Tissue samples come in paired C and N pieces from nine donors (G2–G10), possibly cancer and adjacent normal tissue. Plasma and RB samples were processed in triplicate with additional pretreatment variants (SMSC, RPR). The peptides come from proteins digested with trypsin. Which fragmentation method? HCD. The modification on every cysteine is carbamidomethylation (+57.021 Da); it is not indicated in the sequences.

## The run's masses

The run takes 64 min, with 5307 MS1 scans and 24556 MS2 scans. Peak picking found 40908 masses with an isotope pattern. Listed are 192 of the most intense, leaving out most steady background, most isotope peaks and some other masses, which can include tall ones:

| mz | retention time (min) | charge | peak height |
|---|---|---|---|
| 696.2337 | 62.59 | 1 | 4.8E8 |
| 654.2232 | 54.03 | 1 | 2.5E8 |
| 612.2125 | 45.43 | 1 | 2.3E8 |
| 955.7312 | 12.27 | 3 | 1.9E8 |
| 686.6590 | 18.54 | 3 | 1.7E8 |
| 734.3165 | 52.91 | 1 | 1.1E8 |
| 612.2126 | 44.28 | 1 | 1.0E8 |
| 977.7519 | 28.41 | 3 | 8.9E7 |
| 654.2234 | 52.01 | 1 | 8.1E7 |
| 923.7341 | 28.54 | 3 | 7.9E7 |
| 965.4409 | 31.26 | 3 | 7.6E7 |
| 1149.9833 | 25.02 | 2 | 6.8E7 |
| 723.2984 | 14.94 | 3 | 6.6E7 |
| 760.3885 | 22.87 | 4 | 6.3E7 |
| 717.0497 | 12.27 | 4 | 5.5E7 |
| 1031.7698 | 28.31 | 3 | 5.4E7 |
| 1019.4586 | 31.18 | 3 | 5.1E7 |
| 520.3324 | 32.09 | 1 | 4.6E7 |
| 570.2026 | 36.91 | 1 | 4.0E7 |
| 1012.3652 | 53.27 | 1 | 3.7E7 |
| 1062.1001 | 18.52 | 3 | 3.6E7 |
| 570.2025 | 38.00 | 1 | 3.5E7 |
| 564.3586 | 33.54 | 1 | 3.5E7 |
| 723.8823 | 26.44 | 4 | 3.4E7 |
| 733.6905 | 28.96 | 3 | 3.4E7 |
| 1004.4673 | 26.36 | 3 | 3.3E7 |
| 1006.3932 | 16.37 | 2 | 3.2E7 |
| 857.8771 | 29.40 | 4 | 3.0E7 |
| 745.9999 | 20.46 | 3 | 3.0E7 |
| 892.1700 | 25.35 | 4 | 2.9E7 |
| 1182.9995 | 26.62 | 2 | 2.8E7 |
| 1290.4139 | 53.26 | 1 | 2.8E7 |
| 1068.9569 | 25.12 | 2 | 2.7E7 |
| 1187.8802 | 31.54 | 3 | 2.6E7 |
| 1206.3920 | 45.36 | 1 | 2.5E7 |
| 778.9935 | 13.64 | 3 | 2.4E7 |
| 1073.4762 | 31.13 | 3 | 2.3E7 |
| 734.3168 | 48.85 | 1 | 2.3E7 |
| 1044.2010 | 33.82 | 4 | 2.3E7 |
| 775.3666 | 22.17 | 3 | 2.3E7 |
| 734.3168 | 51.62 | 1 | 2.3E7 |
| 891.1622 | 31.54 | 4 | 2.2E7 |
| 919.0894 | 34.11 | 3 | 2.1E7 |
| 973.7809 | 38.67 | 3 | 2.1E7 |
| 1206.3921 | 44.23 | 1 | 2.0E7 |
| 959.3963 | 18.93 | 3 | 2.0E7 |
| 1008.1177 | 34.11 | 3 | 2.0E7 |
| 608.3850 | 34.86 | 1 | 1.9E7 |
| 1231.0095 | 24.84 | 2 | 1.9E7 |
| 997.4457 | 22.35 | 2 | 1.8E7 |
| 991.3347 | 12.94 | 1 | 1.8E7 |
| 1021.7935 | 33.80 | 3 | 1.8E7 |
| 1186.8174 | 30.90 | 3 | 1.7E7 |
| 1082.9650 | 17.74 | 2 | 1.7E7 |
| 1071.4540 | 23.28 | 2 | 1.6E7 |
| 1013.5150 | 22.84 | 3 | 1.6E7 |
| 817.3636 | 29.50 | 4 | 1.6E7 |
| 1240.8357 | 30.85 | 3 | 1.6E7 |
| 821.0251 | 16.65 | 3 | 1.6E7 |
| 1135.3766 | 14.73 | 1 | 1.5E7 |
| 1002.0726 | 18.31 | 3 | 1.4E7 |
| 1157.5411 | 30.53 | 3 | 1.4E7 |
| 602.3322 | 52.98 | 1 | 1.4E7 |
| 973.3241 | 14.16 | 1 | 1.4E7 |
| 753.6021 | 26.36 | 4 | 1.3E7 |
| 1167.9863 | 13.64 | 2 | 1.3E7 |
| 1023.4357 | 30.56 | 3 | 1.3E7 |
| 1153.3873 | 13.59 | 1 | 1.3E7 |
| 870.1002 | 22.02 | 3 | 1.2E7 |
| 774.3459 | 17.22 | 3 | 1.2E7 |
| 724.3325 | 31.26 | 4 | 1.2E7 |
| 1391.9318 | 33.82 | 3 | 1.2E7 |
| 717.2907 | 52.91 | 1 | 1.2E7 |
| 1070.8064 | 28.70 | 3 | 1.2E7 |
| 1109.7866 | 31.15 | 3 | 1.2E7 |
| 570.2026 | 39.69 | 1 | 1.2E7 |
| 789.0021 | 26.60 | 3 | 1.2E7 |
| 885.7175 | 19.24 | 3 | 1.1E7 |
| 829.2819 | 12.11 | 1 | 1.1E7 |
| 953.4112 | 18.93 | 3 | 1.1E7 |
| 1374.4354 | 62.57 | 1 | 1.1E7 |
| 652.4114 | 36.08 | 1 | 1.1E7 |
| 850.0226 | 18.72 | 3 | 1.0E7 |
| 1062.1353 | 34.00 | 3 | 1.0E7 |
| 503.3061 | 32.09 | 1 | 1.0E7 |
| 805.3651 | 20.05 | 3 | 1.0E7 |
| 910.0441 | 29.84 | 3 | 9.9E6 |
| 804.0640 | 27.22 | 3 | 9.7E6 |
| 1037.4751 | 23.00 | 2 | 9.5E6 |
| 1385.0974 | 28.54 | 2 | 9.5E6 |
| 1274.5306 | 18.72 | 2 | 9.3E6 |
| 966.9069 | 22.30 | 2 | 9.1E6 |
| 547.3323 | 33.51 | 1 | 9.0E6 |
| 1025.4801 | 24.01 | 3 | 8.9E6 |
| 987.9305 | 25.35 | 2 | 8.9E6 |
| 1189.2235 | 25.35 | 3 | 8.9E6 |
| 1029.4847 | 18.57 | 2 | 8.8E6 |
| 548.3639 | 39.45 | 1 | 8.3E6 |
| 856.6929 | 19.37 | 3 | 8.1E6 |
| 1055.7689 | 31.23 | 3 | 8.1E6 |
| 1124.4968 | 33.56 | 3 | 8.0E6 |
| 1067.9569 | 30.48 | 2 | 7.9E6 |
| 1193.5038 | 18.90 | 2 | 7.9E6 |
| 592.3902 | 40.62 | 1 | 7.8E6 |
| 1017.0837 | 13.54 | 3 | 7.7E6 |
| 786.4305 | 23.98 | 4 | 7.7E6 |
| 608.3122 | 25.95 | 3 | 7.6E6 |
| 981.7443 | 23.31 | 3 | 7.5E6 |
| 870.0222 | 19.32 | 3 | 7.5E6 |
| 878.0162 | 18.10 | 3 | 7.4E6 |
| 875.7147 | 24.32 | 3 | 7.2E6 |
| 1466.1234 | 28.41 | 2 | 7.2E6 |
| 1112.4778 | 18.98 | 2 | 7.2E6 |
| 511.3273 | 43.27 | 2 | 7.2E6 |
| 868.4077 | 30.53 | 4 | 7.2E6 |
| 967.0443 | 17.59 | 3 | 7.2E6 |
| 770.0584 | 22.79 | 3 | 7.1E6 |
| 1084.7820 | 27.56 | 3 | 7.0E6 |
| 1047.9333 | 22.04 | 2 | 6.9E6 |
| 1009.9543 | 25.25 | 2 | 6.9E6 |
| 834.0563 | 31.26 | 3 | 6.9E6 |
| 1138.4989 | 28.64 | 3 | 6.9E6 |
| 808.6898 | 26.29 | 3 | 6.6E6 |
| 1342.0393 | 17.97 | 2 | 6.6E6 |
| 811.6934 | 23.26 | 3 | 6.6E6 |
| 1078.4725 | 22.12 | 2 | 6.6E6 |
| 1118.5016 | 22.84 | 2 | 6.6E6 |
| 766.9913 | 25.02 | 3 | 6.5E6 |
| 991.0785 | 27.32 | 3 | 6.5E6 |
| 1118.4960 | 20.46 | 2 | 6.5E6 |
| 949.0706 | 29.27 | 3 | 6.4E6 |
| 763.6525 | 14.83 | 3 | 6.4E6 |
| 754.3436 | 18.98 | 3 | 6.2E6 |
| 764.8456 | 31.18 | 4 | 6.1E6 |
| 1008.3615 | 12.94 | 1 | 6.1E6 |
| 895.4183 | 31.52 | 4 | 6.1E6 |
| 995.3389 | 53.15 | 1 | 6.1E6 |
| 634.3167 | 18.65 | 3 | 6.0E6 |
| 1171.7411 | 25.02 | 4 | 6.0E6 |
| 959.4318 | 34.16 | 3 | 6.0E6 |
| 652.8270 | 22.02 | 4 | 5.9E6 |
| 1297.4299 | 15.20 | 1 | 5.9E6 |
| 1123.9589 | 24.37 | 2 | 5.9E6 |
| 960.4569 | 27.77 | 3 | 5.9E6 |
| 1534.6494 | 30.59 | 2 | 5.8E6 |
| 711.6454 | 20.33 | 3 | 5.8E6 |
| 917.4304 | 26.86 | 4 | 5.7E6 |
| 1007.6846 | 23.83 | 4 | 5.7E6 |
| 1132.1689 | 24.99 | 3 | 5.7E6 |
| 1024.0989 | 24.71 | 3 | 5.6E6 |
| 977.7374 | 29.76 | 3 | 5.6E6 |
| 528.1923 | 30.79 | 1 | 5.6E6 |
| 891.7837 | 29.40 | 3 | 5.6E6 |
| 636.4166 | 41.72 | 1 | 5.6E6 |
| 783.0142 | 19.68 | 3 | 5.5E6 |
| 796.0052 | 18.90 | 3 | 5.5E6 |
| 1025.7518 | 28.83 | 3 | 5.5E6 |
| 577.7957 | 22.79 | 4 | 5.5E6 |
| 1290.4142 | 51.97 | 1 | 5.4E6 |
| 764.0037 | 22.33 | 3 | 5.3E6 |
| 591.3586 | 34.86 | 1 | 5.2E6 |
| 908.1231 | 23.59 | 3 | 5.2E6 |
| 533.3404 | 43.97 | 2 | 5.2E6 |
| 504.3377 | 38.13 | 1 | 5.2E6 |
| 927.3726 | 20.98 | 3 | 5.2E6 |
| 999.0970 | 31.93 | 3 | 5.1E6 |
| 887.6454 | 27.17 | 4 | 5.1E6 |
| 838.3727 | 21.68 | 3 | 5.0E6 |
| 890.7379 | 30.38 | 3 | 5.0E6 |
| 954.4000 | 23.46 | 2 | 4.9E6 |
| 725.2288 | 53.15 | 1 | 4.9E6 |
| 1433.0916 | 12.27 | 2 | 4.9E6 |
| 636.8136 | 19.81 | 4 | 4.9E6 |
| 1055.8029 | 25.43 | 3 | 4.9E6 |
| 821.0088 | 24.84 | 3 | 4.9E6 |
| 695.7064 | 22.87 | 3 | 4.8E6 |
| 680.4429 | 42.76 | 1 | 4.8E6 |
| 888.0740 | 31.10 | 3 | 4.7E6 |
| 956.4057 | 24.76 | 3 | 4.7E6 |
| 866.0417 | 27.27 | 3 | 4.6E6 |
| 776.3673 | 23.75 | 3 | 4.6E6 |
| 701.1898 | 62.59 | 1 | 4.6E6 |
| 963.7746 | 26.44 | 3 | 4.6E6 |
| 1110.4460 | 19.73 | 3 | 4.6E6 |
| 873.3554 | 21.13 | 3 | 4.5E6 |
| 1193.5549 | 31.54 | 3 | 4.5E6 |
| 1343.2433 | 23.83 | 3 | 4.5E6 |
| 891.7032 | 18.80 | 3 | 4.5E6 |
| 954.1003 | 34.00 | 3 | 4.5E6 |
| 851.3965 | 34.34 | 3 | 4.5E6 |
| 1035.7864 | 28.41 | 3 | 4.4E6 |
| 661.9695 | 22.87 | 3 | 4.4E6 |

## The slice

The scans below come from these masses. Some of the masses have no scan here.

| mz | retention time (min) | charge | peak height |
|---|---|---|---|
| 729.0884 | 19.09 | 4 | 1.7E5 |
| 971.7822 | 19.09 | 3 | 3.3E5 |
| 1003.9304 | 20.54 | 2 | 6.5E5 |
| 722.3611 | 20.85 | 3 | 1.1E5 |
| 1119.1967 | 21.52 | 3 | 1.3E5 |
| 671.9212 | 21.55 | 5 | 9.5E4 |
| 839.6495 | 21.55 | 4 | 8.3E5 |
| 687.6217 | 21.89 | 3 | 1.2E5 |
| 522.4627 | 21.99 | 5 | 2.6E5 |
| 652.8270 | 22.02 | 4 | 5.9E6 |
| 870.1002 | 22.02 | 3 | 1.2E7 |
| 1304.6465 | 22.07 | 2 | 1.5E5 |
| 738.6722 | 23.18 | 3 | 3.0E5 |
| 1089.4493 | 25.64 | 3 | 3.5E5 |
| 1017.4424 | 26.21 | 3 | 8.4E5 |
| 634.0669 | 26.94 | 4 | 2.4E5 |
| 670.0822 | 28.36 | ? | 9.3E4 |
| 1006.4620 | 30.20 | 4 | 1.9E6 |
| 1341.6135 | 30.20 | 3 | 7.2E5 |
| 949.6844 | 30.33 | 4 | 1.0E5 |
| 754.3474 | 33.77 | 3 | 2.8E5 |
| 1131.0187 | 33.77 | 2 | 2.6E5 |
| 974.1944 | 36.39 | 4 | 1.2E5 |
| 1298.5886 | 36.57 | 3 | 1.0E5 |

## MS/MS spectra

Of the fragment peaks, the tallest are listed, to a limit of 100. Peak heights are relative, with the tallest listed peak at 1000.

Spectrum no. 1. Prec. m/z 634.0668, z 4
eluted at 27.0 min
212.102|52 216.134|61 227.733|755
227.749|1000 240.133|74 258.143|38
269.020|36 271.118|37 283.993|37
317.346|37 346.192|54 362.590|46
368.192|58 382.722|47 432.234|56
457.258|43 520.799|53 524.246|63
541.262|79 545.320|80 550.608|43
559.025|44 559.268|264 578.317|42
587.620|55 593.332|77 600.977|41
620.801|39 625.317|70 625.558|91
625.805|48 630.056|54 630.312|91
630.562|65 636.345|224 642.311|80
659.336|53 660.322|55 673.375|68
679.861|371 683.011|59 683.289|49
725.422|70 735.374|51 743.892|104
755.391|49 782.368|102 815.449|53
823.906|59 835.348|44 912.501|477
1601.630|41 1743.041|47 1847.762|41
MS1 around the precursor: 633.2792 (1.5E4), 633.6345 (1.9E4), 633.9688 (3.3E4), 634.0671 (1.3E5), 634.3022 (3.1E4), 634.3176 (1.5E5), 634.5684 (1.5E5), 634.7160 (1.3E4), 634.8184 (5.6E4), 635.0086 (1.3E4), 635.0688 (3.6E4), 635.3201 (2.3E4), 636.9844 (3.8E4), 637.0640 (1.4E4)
Labelled peaks:
* 432.23 = y3 +AWR
* 545.32 = y4 +L
* 673.38 = y5 +Q
* 815.45 = y7 +AA
* 912.50 = y8 +P
* 520.80 = y9^2 +K
* 636.35 = y12^2 +SGS
* 679.86 = y13^2 +S
* 743.89 = y14^2 +Q
* 823.91 = y15^2 +C
* 587.62 = y16^3 +N
* 625.32 = y17^3 +L
* 258.14 = b2 +EK
* 559.27 = b5 +ETA
* 660.32 = b6 +T
* 524.25 = b9^2 +LNC
* 541.26 = b15^3
* 735.37 = y14-NH3^2
* 240.13 = b2-H2O
* 642.31 = b6-H2O
* 755.39 = b7-H2O
* 216.13 = internal-SK
* 368.19 = internal-PAAQ
Hits:
- EKETATLNCQSSGSKPAAQLAWR (secure)

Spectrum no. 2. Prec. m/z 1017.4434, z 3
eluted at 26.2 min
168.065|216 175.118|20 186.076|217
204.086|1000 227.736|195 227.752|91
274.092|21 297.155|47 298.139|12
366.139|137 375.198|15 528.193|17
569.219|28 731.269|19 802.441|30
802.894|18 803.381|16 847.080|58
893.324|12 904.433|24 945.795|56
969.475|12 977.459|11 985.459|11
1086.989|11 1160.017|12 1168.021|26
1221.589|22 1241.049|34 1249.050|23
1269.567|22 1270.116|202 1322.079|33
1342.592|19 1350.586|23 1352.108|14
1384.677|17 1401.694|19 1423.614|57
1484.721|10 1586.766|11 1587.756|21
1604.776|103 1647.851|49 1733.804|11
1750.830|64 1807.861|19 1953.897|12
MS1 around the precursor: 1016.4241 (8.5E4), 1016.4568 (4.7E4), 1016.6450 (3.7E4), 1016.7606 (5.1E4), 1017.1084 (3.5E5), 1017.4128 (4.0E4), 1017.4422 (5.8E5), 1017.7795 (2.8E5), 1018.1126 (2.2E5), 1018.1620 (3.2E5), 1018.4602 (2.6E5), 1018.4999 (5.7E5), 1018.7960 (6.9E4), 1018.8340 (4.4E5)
Labelled peaks:
* 175.12 = y1 +R
* 375.20 = y3 +AE
* 802.44 = y7
* 168.07 = HexNAc-2H2O oxonium
* 186.08 = HexNAc-H2O oxonium
* 204.09 = HexNAc oxonium
* 366.14 = HexHexNAc oxonium
* 528.19 = Hex2HexNAc oxonium
* 802.89 = Y1^2
* 904.43 = Y2^2
* 977.46 = Y2+Fuc^2
* 985.46 = Y3^2
* 1401.69 = Y0
* 1604.78 = Y1
* 1750.83 = Y1+Fuc
* 1807.86 = Y2
* 1953.90 = Y2+Fuc
Hits:
- QELN[+1647.6132]DSLQVAER isolated at M+1 (probable)

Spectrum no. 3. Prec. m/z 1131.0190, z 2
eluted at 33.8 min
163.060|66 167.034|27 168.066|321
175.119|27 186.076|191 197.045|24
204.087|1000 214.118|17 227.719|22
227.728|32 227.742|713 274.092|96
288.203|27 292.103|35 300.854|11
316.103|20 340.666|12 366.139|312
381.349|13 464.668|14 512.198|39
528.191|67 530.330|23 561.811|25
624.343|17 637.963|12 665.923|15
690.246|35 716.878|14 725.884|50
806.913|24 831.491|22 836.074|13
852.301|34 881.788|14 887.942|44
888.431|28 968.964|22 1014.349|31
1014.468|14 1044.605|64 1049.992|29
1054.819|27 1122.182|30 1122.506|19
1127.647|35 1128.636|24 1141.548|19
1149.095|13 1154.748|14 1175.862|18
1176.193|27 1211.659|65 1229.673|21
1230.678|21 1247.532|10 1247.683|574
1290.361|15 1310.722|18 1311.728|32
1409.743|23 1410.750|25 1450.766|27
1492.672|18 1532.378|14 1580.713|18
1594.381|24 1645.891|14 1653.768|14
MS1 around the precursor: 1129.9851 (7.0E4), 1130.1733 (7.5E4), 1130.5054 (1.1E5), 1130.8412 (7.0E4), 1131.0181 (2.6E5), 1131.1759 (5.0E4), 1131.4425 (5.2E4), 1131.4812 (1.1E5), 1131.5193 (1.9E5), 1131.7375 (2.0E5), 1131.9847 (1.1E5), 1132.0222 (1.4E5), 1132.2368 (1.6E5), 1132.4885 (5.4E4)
Labelled peaks:
* 175.12 = y1 +R
* 288.20 = y2 +L
* 530.33 = y4 +LE
* 831.49 = y7 +TSI
* 214.12 = b2 +NV
* 168.07 = HexNAc-2H2O oxonium
* 186.08 = HexNAc-H2O oxonium
* 204.09 = HexNAc oxonium
* 366.14 = HexHexNAc oxonium
* 528.19 = Hex2HexNAc oxonium
* 624.34 = Y1^2
* 725.88 = Y2^2
* 806.91 = Y3^2
* 887.94 = Y4^2
* 968.96 = Y5^2
* 1044.61 = Y0
* 1247.68 = Y1
* 1450.77 = Y2
Hits:
- NVTSILELR, glycosylated (about 1216 Da of glycan, composition uncertain) (probable)

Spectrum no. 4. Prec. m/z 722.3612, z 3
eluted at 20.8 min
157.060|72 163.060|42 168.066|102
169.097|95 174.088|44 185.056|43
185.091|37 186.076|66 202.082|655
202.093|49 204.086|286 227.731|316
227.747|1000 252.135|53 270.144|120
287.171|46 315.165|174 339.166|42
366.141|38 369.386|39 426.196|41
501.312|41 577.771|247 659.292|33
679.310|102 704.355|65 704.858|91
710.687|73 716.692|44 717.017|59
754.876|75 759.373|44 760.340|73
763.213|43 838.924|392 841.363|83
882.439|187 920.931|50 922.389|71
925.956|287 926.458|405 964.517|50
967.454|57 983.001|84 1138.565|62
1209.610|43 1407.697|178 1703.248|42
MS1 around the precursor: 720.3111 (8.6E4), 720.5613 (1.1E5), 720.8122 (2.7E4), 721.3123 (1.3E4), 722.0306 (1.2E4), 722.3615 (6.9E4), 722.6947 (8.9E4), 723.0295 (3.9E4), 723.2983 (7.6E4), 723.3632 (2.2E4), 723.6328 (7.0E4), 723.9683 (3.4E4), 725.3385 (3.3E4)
Labelled peaks:
* 501.31 = y4
* 1138.57 = y11
* 1209.61 = y12 +A
* 1407.70 = y14 +PT
* 704.36 = y14^2
* 754.88 = y15^2 +T
* 838.92 = y17^2 +PA
* 882.44 = y18^2 +S
* 925.96 = y19^2 +S
* 202.08 = b2 +SN
* 315.17 = b3 +I
* 185.06 = b2-NH3
* 174.09 = a2
* 287.17 = a3
* 252.14 = internal-PAT-H2O
* 270.14 = internal-PAT
* 704.86 = y14^2 isotope
* 926.46 = y19^2 isotope
Hits:
- SNISSPATPTASSSSSTTPTRK (probable)

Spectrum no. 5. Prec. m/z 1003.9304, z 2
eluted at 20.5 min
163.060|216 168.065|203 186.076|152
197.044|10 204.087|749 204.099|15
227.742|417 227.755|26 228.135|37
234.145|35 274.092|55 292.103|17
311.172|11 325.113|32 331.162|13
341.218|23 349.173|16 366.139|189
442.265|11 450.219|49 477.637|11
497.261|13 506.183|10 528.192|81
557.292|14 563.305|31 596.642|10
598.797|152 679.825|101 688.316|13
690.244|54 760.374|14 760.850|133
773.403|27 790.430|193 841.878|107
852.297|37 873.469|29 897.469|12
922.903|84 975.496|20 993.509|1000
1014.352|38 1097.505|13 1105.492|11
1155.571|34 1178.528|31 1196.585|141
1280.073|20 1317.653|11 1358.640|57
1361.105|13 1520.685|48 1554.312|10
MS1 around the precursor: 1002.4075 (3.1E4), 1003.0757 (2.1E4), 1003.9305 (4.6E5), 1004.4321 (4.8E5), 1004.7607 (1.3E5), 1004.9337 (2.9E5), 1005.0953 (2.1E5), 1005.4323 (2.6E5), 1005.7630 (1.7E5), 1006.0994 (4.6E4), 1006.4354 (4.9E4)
Labelled peaks:
* 234.15 = y2 +SK
* 349.17 = y3 +D
* 450.22 = y4 +T
* 563.31 = y5 +L
* 228.14 = b2 +LN
* 341.22 = b3 +L
* 442.27 = b4 +T
* 557.29 = b5 +D
* 331.16 = y3-H2O
* 168.07 = HexNAc-2H2O oxonium
* 186.08 = HexNAc-H2O oxonium
* 204.09 = HexNAc oxonium
* 366.14 = HexHexNAc oxonium
* 497.26 = Y1^2
* 528.19 = Hex2HexNAc oxonium
* 598.80 = Y2^2
* 679.83 = Y3^2
* 760.85 = Y4^2
* 790.43 = Y0
* 841.88 = Y5^2
* 993.51 = Y1
* 1196.59 = Y2
* 1358.64 = Y3
* 1520.69 = Y4
Hits:
- LNLTDSK with an N-glycan of about 1216 Da, composition not settled (probable)

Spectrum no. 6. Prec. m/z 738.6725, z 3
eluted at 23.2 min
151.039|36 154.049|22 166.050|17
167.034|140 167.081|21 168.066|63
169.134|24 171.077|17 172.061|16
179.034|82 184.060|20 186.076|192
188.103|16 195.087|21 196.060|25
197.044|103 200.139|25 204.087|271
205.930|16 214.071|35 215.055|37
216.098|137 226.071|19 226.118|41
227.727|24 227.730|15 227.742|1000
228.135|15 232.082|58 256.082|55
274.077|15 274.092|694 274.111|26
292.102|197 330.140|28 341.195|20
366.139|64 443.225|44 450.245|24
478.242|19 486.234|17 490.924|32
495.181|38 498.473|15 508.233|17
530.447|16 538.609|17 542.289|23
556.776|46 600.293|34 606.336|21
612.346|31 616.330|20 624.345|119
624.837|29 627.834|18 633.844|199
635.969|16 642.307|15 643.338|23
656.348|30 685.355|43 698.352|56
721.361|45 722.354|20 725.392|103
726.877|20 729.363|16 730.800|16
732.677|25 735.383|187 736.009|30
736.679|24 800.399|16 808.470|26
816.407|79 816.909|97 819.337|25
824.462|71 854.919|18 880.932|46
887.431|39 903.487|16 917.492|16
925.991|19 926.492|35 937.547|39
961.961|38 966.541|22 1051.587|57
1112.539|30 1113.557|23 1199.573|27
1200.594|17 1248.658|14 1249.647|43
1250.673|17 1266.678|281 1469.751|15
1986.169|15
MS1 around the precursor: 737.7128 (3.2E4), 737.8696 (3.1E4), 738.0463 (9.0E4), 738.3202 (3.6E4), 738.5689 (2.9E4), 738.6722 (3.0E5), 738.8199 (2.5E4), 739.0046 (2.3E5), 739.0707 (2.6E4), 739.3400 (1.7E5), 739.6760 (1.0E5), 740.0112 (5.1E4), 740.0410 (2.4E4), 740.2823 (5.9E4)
Labelled peaks:
* 341.20 = y3 +GHK
* 624.35 = y6 +PSV
* 725.39 = y7 +T
* 824.46 = y8 +V
* 937.55 = y9 +L
* 1051.59 = y10 +N
* 216.10 = b2 +NT
* 330.14 = b3 +N
* 443.23 = b4 +L
* 542.29 = b5 +V
* 643.34 = b6 +T
* 926.49 = b9 +PSV
* 606.34 = y6-H2O
* 188.10 = a2
* 168.07 = HexNAc-2H2O oxonium
* 186.08 = HexNAc-H2O oxonium
* 204.09 = HexNAc oxonium
* 274.09 = NeuAc-H2O oxonium
* 292.10 = NeuAc oxonium
* 366.14 = HexHexNAc oxonium
* 633.84 = Y0^2
* 735.38 = Y1^2
* 1266.68 = Y0
* 1469.75 = Y1
* 195.09 = internal-GH
* 200.14 = internal-NL-CO
* 228.14 = internal-NL
* 478.24 = internal-PSVGH
Hits:
- NTNLVTPSVGHK plus O-linked sugar of composition HexNAc1Hex1NeuAc2 (+947.323 Da), site not determined (probable)

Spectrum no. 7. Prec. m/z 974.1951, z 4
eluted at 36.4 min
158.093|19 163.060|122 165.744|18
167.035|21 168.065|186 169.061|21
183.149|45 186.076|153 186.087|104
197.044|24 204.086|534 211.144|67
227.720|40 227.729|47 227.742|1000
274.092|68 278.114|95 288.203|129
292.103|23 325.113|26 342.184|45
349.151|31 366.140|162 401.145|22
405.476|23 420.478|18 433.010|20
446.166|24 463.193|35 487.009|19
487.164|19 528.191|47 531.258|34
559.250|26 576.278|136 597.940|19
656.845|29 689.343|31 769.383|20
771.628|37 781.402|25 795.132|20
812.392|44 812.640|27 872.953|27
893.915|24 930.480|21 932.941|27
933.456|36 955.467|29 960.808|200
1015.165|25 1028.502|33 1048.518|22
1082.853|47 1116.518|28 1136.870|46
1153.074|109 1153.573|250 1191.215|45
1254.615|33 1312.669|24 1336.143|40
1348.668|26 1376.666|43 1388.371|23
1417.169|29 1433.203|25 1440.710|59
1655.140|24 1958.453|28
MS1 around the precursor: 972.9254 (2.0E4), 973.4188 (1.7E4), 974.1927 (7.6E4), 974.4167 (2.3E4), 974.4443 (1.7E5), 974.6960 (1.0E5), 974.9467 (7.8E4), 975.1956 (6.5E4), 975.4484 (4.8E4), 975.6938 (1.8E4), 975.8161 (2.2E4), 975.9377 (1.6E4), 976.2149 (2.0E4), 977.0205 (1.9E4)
Labelled peaks:
* 288.20 = y2 +LR
* 872.95 = y16^2
* 186.09 = b2 +AN
* 349.15 = b3 +Y
* 463.19 = b4 +N
* 576.28 = b5 +L
* 933.46 = b8 +PIM[+15.9949]
* 169.06 = b2-NH3
* 446.17 = b4-NH3
* 559.25 = b5-NH3
* 769.38 = b7-NH3
* 158.09 = a2
* 168.07 = HexNAc-2H2O oxonium
* 186.08 = HexNAc-H2O oxonium
* 204.09 = HexNAc oxonium
* 366.14 = HexHexNAc oxonium
* 528.19 = Hex2HexNAc oxonium
* 771.63 = Y2^4
* 960.81 = Y1^3
* 1028.50 = Y2^3
* 1440.71 = Y1^2
* 183.15 = internal-LP-CO
* 211.14 = internal-LP
* 278.11 = internal-NY
Hits:
- ANYNLPIM[+15.9949]VTDSGKPPMTNITDLR carrying about 1216 Da of N-glycan of unsettled composition (probable)

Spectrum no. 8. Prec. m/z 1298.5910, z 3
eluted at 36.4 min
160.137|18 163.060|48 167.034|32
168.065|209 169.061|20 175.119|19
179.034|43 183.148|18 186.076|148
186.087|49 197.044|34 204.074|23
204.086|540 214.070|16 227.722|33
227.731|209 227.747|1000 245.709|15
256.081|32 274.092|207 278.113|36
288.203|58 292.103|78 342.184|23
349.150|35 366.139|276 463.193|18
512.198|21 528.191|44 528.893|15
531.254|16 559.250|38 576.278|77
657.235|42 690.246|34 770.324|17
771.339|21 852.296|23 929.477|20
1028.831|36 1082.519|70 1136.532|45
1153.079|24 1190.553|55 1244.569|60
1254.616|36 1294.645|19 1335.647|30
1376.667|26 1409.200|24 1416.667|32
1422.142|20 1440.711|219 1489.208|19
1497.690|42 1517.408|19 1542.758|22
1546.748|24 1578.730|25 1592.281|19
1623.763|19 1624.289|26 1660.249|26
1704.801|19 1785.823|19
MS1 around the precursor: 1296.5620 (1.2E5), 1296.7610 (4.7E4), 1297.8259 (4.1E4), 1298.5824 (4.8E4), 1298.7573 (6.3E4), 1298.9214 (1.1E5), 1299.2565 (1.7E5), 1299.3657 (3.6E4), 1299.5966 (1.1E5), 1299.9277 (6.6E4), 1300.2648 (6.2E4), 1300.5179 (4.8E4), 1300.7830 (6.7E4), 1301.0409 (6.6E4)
Labelled peaks:
* 175.12 = y1 +R
* 288.20 = y2 +L
* 186.09 = b2 +AN
* 349.15 = b3 +Y
* 463.19 = b4 +N
* 576.28 = b5 +L
* 1294.65 = y23-H2O^2
* 169.06 = b2-NH3
* 559.25 = b5-NH3
* 168.07 = HexNAc-2H2O oxonium
* 186.08 = HexNAc-H2O oxonium
* 204.09 = HexNAc oxonium
* 366.14 = HexHexNAc oxonium
* 528.19 = Hex2HexNAc oxonium
* 1082.52 = Y3^3
* 1136.53 = Y4^3
* 1190.55 = Y5^3
* 1440.71 = Y1^2
* 278.11 = internal-NY
Hits:
- ANYNLPIM[+15.9949]VTDSGKPPMTNITDLR carrying about 1216 Da of N-glycan of unsettled composition (probable)

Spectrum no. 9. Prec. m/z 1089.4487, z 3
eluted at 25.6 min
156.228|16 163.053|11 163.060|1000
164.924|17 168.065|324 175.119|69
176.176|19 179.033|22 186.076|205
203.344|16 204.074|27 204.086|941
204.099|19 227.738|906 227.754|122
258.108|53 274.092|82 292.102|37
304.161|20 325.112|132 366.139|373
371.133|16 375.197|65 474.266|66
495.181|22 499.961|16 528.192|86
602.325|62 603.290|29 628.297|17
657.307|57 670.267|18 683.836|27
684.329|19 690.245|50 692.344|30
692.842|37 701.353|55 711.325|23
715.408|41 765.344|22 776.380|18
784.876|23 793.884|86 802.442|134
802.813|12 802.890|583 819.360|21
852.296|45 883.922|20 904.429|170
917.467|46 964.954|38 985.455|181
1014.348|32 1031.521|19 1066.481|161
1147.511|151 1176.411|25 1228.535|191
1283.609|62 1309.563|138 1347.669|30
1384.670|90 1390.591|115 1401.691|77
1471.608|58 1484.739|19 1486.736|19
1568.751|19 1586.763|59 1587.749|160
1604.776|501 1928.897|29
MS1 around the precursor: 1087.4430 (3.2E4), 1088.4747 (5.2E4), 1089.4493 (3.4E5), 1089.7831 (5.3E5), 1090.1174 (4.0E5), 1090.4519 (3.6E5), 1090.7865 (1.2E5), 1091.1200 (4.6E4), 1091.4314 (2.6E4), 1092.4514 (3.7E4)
Labelled peaks:
* 175.12 = y1 +R
* 304.16 = y2 +E
* 375.20 = y3 +A
* 474.27 = y4 +V
* 602.33 = y5 +Q
* 715.41 = y6 +L
* 802.44 = y7 +S
* 917.47 = y8 +D
* 258.11 = b2 +QE
* 670.27 = b6-NH3
* 168.07 = HexNAc-2H2O oxonium
* 186.08 = HexNAc-H2O oxonium
* 204.09 = HexNAc oxonium
* 366.14 = HexHexNAc oxonium
* 528.19 = Hex2HexNAc oxonium
* 603.29 = Y2^3
* 657.31 = Y3^3
* 701.35 = Y0^2
* 711.33 = Y4^3
* 765.34 = Y5^3
* 802.89 = Y1^2
* 904.43 = Y2^2
* 985.46 = Y3^2
* 1066.48 = Y4^2
* 1147.51 = Y5^2
* 1401.69 = Y0
* 1604.78 = Y1
Hits:
- QELNDSLQVAER plus an N-glycan near 1865 Da; its composition is open (probable)

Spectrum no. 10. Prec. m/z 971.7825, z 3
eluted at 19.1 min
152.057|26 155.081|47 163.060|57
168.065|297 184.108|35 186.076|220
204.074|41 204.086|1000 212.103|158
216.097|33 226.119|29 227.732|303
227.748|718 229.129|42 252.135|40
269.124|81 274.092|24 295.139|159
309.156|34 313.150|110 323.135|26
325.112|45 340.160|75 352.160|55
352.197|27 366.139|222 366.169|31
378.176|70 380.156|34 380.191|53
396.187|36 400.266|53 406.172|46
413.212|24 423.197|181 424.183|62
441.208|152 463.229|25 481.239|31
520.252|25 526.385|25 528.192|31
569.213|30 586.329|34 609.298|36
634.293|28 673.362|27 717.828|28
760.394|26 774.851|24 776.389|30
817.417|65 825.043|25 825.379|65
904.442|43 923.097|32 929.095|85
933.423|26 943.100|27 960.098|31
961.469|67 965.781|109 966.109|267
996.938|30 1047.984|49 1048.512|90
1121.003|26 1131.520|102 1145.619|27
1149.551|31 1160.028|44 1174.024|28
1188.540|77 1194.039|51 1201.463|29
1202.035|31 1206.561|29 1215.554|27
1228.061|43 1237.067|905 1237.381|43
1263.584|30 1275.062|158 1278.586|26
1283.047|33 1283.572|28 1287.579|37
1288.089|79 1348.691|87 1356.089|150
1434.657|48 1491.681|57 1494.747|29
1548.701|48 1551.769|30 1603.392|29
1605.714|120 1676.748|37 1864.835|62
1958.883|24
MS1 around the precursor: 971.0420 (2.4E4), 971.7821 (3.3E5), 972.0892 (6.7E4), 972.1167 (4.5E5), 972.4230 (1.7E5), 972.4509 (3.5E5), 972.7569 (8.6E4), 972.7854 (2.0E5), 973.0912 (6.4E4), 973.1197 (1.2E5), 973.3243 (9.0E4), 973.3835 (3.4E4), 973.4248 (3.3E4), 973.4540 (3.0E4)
Labelled peaks:
* 400.27 = y3 +RPK
* 586.33 = y5 +GE
* 673.36 = y6 +S
* 760.39 = y7 +S
* 817.42 = y8 +G
* 904.44 = y9 +S
* 961.47 = y10 +G
* 481.24 = y10^2
* 1048.51 = y11 +S
* 1149.55 = y12 +T
* 1206.56 = y13 +G
* 1263.58 = y14 +G
* 1434.66 = y17 +GGG
* 717.83 = y17^2
* 1491.68 = y18 +G
* 1548.70 = y19 +G
* 774.85 = y19^2
* 1605.71 = y20 +G
* 1676.75 = y21 +A
* 1864.84 = y23 +ST
* 996.94 = y24^2 +Q
* 1131.52 = y27^2 +PAT
* 1160.03 = y28^2 +G
* 1188.54 = y29^2 +G
* 1237.07 = y30^2 +P
* 1287.58 = y31^2 +T
* 929.10 = y33^3 +PN
* 226.12 = b3 +AGP
* 340.16 = b4 +N
* 441.21 = b5 +T
* 1228.06 = y30-H2O^2
* 1278.59 = y31-H2O^2
* 323.14 = b4-NH3
* 423.20 = b5-H2O
* 424.18 = b5-NH3
* 520.25 = b6-H2O
* 634.29 = b8-H2O
* 413.21 = a5
* 965.78 = precursor-H2O^3
* 966.11 = precursor-NH3^3
* 212.10 = internal-PGG
* 216.10 = internal-GGT
* 269.12 = internal-GPN
* 295.14 = internal-PNT-H2O
* 309.16 = internal-PGGP
* 313.15 = internal-PNT
* 380.19 = internal-PGGPA
* 1288.09 = y31^2 isotope
Hits:
- AGPNTPGGPATQSTAGGGGGGGGTSGSGSSGERPK (secure)

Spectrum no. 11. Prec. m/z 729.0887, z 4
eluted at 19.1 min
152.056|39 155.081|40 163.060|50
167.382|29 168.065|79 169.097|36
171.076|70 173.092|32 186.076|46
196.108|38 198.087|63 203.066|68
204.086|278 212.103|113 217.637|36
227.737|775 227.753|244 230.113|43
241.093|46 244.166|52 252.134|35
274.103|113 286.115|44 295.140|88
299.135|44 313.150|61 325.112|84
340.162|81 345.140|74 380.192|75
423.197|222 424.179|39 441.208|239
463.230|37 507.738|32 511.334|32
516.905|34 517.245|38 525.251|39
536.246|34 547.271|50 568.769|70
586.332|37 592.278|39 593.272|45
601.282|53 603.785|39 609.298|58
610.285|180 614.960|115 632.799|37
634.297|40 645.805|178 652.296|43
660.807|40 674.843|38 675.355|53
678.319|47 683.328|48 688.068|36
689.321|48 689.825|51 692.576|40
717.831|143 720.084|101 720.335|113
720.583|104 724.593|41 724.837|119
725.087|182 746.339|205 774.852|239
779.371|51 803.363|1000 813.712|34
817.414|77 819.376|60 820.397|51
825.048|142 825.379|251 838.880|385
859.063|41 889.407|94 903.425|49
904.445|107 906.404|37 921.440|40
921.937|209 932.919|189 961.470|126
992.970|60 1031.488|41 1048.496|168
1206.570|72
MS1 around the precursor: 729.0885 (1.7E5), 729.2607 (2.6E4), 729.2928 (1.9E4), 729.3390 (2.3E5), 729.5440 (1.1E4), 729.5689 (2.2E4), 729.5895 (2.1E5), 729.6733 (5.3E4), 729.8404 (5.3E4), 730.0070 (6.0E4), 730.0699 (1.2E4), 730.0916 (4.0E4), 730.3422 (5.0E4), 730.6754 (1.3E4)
Same neutral mass as scan 10, at another charge and at about the same time. The peaks in common include scan 10's y5, y8, y9, y10, y11, y13, y17^2 and y19^2.
Labelled peaks:
* 244.17 = y2 +PK
* 586.33 = y5 +GER
* 817.41 = y8 +GSS
* 904.45 = y9 +S
* 961.47 = y10 +G
* 1048.50 = y11 +S
* 1206.57 = y13 +GT
* 603.79 = y13^2
* 660.81 = y15^2 +GG
* 689.32 = y16^2 +G
* 717.83 = y17^2 +G
* 746.34 = y18^2 +G
* 774.85 = y19^2 +G
* 516.91 = y19^3
* 803.36 = y20^2 +G
* 838.88 = y21^2 +A
* 889.41 = y22^2 +T
* 593.27 = y22^3
* 932.92 = y23^2 +S
* 825.05 = y30^3
* 340.16 = b4
* 441.21 = b5 +T
* 652.30 = b8 +PGG
* 820.40 = b10 +PA
* 921.44 = b11 +T
* 423.20 = b5-H2O
* 424.18 = b5-NH3
* 634.30 = b8-H2O
* 903.43 = b11-H2O
* 1031.49 = b12-H2O
* 724.59 = precursor-H2O^4
* 724.84 = precursor-NH3^4
* 155.08 = internal-GP
* 169.10 = internal-PA
* 173.09 = internal-AT
* 212.10 = internal-PN
* 230.11 = internal-TQ
* 274.10 = internal-SGE
* 295.14 = internal-PNT-H2O
* 313.15 = internal-PNT
* 380.19 = internal-PGGPA
* 689.83 = y16^2 isotope
* 725.09 = precursor-NH3^4 isotope
* 825.38 = y30^3 isotope
Hits:
- AGPNTPGGPATQSTAGGGGGGGGTSGSGSSGERPK (secure)

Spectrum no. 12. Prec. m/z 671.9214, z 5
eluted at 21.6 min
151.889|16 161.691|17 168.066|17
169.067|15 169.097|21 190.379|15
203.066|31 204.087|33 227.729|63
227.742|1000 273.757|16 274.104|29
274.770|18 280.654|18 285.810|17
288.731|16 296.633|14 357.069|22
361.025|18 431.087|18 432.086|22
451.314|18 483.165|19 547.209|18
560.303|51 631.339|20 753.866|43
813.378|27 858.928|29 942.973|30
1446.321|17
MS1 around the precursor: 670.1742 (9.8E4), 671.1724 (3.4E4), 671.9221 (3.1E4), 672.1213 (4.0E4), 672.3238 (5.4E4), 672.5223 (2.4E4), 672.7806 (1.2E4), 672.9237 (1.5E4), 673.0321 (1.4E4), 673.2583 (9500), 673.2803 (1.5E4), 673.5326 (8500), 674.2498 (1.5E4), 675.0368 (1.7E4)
Labelled peaks:
* 560.30 = y6
* 280.65 = y6^2
* 631.34 = y7 +A
* 203.07 = b2 +SD
* 274.10 = b3 +A
* 813.38 = b26^3
Hits:
- SDAAPAASDSKPSSAEPAPSSKETPAASEAPSSAAK (uncertain)

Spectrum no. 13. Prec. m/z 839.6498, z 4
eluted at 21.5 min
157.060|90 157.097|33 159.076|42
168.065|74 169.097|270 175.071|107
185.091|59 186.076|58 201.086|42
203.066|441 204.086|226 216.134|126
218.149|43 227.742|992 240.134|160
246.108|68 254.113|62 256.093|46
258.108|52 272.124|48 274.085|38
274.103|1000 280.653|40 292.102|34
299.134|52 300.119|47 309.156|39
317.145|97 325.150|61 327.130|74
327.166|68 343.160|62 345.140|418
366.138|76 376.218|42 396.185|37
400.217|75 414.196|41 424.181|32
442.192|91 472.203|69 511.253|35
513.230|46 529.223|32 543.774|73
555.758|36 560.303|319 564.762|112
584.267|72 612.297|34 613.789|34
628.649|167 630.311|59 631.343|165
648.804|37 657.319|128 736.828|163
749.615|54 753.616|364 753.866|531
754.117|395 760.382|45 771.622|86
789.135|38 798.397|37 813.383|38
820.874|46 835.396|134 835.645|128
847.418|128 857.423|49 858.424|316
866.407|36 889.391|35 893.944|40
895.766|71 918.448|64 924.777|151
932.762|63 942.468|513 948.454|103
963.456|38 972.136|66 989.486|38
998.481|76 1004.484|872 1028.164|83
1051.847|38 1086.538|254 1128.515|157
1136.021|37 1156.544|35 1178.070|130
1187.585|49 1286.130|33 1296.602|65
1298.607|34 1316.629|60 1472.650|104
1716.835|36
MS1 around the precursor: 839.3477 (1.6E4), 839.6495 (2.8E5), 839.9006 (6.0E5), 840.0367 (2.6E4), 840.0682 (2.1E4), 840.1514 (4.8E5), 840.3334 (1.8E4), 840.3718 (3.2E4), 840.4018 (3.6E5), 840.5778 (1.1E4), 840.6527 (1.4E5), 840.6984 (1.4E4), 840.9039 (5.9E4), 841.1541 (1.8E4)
Labelled peaks:
* 218.15 = y2 +AK
* 376.22 = y4 +SA
* 560.30 = y6 +PS
* 280.65 = y6^2
* 631.34 = y7 +A
* 760.38 = y8 +E
* 847.42 = y9 +S
* 918.45 = y10 +A
* 989.49 = y11 +A
* 1086.54 = y12 +P
* 543.77 = y12^2
* 1187.59 = y13 +T
* 1316.63 = y14 +E
* 511.25 = y16^3 +SK
* 858.42 = y18^2 +PS
* 893.94 = y19^2 +A
* 942.47 = y20^2 +P
* 628.65 = y20^3
* 1178.07 = y25^2
* 857.42 = y27^3 +SK
* 895.77 = y28^3 +D
* 924.78 = y29^3 +S
* 948.45 = y30^3 +A
* 972.14 = y31^3 +A
* 1004.48 = y32^3 +P
* 1028.16 = y33^3 +A
* 1051.85 = y34^3 +A
* 789.14 = y34^4
* 203.07 = b2 +SD
* 274.10 = b3 +A
* 345.14 = b4 +A
* 442.19 = b5 +P
* 513.23 = b6 +A
* 584.27 = b7 +A
* 1472.65 = b16
* 736.83 = b16^2
* 820.87 = b18^2 +PA
* 813.38 = b26^3
* 1298.61 = b28^2 +AS
* 932.76 = b30^3 +EA
* 998.48 = y21-NH3^2
* 256.09 = b3-H2O
* 327.13 = b4-H2O
* 424.18 = b5-H2O
* 175.07 = a2
* 246.11 = a3
* 317.15 = a4
* 414.20 = a5
* 835.40 = precursor-NH3^4
* 157.10 = internal-PS-CO
* 159.08 = internal-AS
* 169.10 = internal-AP
* 185.09 = internal-PS
* 201.09 = internal-AE
* 216.13 = internal-SK
* 240.13 = internal-AAP
* 254.11 = internal-PSS-H2O
* 258.11 = internal-DAA
* 272.12 = internal-PSS
* 327.17 = internal-PAAS
* 343.16 = internal-PSSA
* 400.22 = internal-SKPS
* 472.20 = internal-PSSAE
* 529.22 = internal-PAASDS
* 630.31 = internal-PSSKET
* 835.65 = precursor-NH3^4 isotope
Hits:
- SDAAPAASDSKPSSAEPAPSSKETPAASEAPSSAAK (secure)

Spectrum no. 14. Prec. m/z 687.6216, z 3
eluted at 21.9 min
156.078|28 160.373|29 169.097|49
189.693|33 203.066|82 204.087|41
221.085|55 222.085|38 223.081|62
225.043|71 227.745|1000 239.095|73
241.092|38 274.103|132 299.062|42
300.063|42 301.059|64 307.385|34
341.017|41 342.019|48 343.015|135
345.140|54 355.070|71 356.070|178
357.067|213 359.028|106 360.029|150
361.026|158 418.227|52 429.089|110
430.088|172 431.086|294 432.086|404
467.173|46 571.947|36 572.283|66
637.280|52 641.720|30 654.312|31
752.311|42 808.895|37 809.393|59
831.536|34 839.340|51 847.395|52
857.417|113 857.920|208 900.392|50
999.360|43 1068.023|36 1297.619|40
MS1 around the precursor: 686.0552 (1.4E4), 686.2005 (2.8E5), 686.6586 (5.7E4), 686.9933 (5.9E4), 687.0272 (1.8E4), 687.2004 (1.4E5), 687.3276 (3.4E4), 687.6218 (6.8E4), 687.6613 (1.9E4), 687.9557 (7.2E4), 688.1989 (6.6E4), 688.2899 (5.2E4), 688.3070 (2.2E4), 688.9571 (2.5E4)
Labelled peaks:
* 467.17 = y3 +CCK
* 637.28 = y5 +GL
* 752.31 = y6 +D
* 839.34 = y7 +S
* 999.36 = y8 +C
* 847.40 = b7
Hits:
- KCTLTQDSQCSDGLCCK (probable)

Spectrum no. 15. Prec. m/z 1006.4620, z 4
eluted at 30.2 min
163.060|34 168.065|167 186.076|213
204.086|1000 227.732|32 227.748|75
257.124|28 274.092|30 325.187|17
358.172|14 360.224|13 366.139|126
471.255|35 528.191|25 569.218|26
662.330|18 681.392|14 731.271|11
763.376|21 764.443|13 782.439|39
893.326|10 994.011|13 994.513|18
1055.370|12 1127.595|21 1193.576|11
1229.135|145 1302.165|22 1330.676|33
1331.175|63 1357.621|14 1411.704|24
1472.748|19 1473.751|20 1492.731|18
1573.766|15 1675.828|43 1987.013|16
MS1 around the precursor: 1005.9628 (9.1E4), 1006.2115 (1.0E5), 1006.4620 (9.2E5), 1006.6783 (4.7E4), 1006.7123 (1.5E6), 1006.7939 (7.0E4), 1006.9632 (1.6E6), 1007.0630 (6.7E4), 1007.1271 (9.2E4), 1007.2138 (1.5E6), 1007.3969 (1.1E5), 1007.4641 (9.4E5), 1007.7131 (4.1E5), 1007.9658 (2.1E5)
Labelled peaks:
* 662.33 = y5
* 763.38 = y6 +T
* 1472.75 = y13
* 471.26 = b4
* 681.39 = b6 +PL
* 782.44 = b7 +T
* 325.19 = b3-H2O
* 168.07 = HexNAc-2H2O oxonium
* 186.08 = HexNAc-H2O oxonium
* 204.09 = HexNAc oxonium
* 366.14 = HexHexNAc oxonium
* 528.19 = Hex2HexNAc oxonium
* 1127.60 = Y0^2
* 1229.14 = Y1^2
* 1302.17 = Y1+Fuc^2
* 1330.68 = Y2^2
* 1411.70 = Y3^2
* 1492.73 = Y4^2
* 1573.77 = Y5^2
* 257.12 = internal-QQ
* 358.17 = internal-TQQ
* 1331.18 = Y2^2 isotope
* 1473.75 = y13 isotope
Hits:
- ITQQPLTPASQVN[+1768.6395]LTCQVQK (probable)

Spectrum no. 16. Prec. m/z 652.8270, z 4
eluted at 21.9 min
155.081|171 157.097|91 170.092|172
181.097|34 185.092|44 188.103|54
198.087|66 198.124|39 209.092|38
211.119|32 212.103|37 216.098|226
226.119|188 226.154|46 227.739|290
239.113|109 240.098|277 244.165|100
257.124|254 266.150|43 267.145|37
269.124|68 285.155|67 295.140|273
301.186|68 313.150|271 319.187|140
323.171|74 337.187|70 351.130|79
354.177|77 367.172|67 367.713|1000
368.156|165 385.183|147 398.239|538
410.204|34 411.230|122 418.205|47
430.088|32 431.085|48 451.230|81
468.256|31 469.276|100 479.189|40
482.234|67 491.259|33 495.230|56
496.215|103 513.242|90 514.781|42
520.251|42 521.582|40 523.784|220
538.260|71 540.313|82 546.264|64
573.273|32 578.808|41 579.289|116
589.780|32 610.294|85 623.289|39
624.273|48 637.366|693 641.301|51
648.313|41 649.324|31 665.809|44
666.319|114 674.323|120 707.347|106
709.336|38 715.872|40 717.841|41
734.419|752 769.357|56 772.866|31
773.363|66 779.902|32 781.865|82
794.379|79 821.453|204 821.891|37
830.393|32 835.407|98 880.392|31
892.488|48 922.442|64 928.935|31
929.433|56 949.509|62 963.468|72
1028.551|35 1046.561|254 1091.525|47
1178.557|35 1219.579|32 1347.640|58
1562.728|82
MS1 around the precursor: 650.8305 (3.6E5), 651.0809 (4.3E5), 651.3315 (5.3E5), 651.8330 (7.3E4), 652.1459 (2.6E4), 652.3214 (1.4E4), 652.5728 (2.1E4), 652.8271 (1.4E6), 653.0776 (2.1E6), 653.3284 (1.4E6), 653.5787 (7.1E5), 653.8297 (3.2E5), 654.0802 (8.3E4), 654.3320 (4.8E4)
Labelled peaks:
* 244.17 = y2 +PK
* 301.19 = y3 +G
* 398.24 = y4 +P
* 469.28 = y5 +A
* 540.31 = y6 +A
* 637.37 = y7 +P
* 319.19 = y7^2
* 734.42 = y8 +P
* 367.71 = y8^2
* 821.45 = y9 +S
* 411.23 = y9^2
* 892.49 = y10 +A
* 949.51 = y11 +G
* 1046.56 = y12 +P
* 523.78 = y12^2
* 715.87 = y15^2 +QQQ
* 779.90 = y16^2 +Q
* 216.10 = b3 +GGT
* 313.15 = b4 +P
* 410.20 = b5 +P
* 538.26 = b6 +Q
* 666.32 = b7 +Q
* 794.38 = b8 +Q
* 922.44 = b9 +Q
* 1178.56 = b11 +QQ
* 1562.73 = b14 +QQQ
* 226.15 = y2-H2O
* 1028.55 = y12-H2O
* 514.78 = y12-H2O^2
* 578.81 = y13-H2O^2
* 963.47 = y19-NH3^2
* 1091.53 = y21-NH3^2
* 198.09 = b3-H2O
* 295.14 = b4-H2O
* 520.25 = b6-H2O
* 188.10 = a3
* 285.16 = a4
* 155.08 = internal-PG
* 157.10 = internal-SP-CO
* 185.09 = internal-SP
* 198.12 = internal-PQ-CO
* 226.12 = internal-PQ
* 257.12 = internal-QQ
* 266.15 = internal-PPA
* 323.17 = internal-PPQ
* 337.19 = internal-PPAA
* 354.18 = internal-PQQ
* 385.18 = internal-QQQ
* 451.23 = internal-PPQQ
* 482.23 = internal-PQQQ
* 491.26 = internal-PPAAPG
* 513.24 = internal-QQQQ
* 579.29 = internal-PPQQQ
* 610.29 = internal-PQQQQ
* 707.35 = internal-PPQQQQ
Hits:
- GGTPPQQQQQQQQQPGASPPAAPGPK (secure)

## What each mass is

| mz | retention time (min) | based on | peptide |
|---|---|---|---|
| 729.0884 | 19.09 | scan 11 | AGPNTPGGPATQSTAGGGGGGGGTSGSGSSGERPK |
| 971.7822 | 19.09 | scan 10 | AGPNTPGGPATQSTAGGGGGGGGTSGSGSSGERPK |
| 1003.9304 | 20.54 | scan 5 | LNLTDSK carrying about 1216 Da of N-glycan of unsettled composition |
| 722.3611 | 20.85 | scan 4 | SNISSPATPTASSSSSTTPTRK |
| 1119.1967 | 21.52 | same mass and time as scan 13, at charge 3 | SDAAPAASDSKPSSAEPAPSSKETPAASEAPSSAAK |
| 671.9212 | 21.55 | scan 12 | SDAAPAASDSKPSSAEPAPSSKETPAASEAPSSAAK (uncertain) |
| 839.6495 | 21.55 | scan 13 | SDAAPAASDSKPSSAEPAPSSKETPAASEAPSSAAK |
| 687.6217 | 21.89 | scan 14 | KCTLTQDSQCSDGLCCK |
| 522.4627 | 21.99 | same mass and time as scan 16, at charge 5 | GGTPPQQQQQQQQQPGASPPAAPGPK |
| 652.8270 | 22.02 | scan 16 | GGTPPQQQQQQQQQPGASPPAAPGPK |
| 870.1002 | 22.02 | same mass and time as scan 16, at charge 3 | GGTPPQQQQQQQQQPGASPPAAPGPK |
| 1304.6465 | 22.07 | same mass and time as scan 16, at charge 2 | GGTPPQQQQQQQQQPGASPPAAPGPK |
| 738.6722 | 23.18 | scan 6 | NTNLVTPSVGHK + O-linked sugar of composition HexNAc1Hex1NeuAc2 (+947.323 Da) (site open) |
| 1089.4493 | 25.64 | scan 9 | QELNDSLQVAER plus an N-glycan near 1865 Da; its composition is open |
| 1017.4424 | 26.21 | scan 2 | QELN[+1647.6132]DSLQVAER isolated at M+1 |
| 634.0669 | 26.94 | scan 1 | EKETATLNCQSSGSKPAAQLAWR |
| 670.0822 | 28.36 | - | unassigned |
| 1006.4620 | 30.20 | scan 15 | ITQQPLTPASQVN[+1768.6395]LTCQVQK |
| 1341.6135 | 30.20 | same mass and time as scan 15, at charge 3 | ITQQPLTPASQVN[+1768.6395]LTCQVQK |
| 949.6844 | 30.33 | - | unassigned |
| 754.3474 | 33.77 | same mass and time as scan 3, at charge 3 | NVTSILELR with an N-glycan of about 1216 Da, composition not settled |
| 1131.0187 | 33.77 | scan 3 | NVTSILELR with an N-glycan of about 1216 Da, composition not settled |
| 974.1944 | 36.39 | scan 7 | ANYNLPIM[+15.9949]VTDSGKPPMTNITDLR with an N-glycan of about 1216 Da, composition not settled |
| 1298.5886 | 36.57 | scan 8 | ANYNLPIM[+15.9949]VTDSGKPPMTNITDLR carrying about 1216 Da of N-glycan of unsettled composition |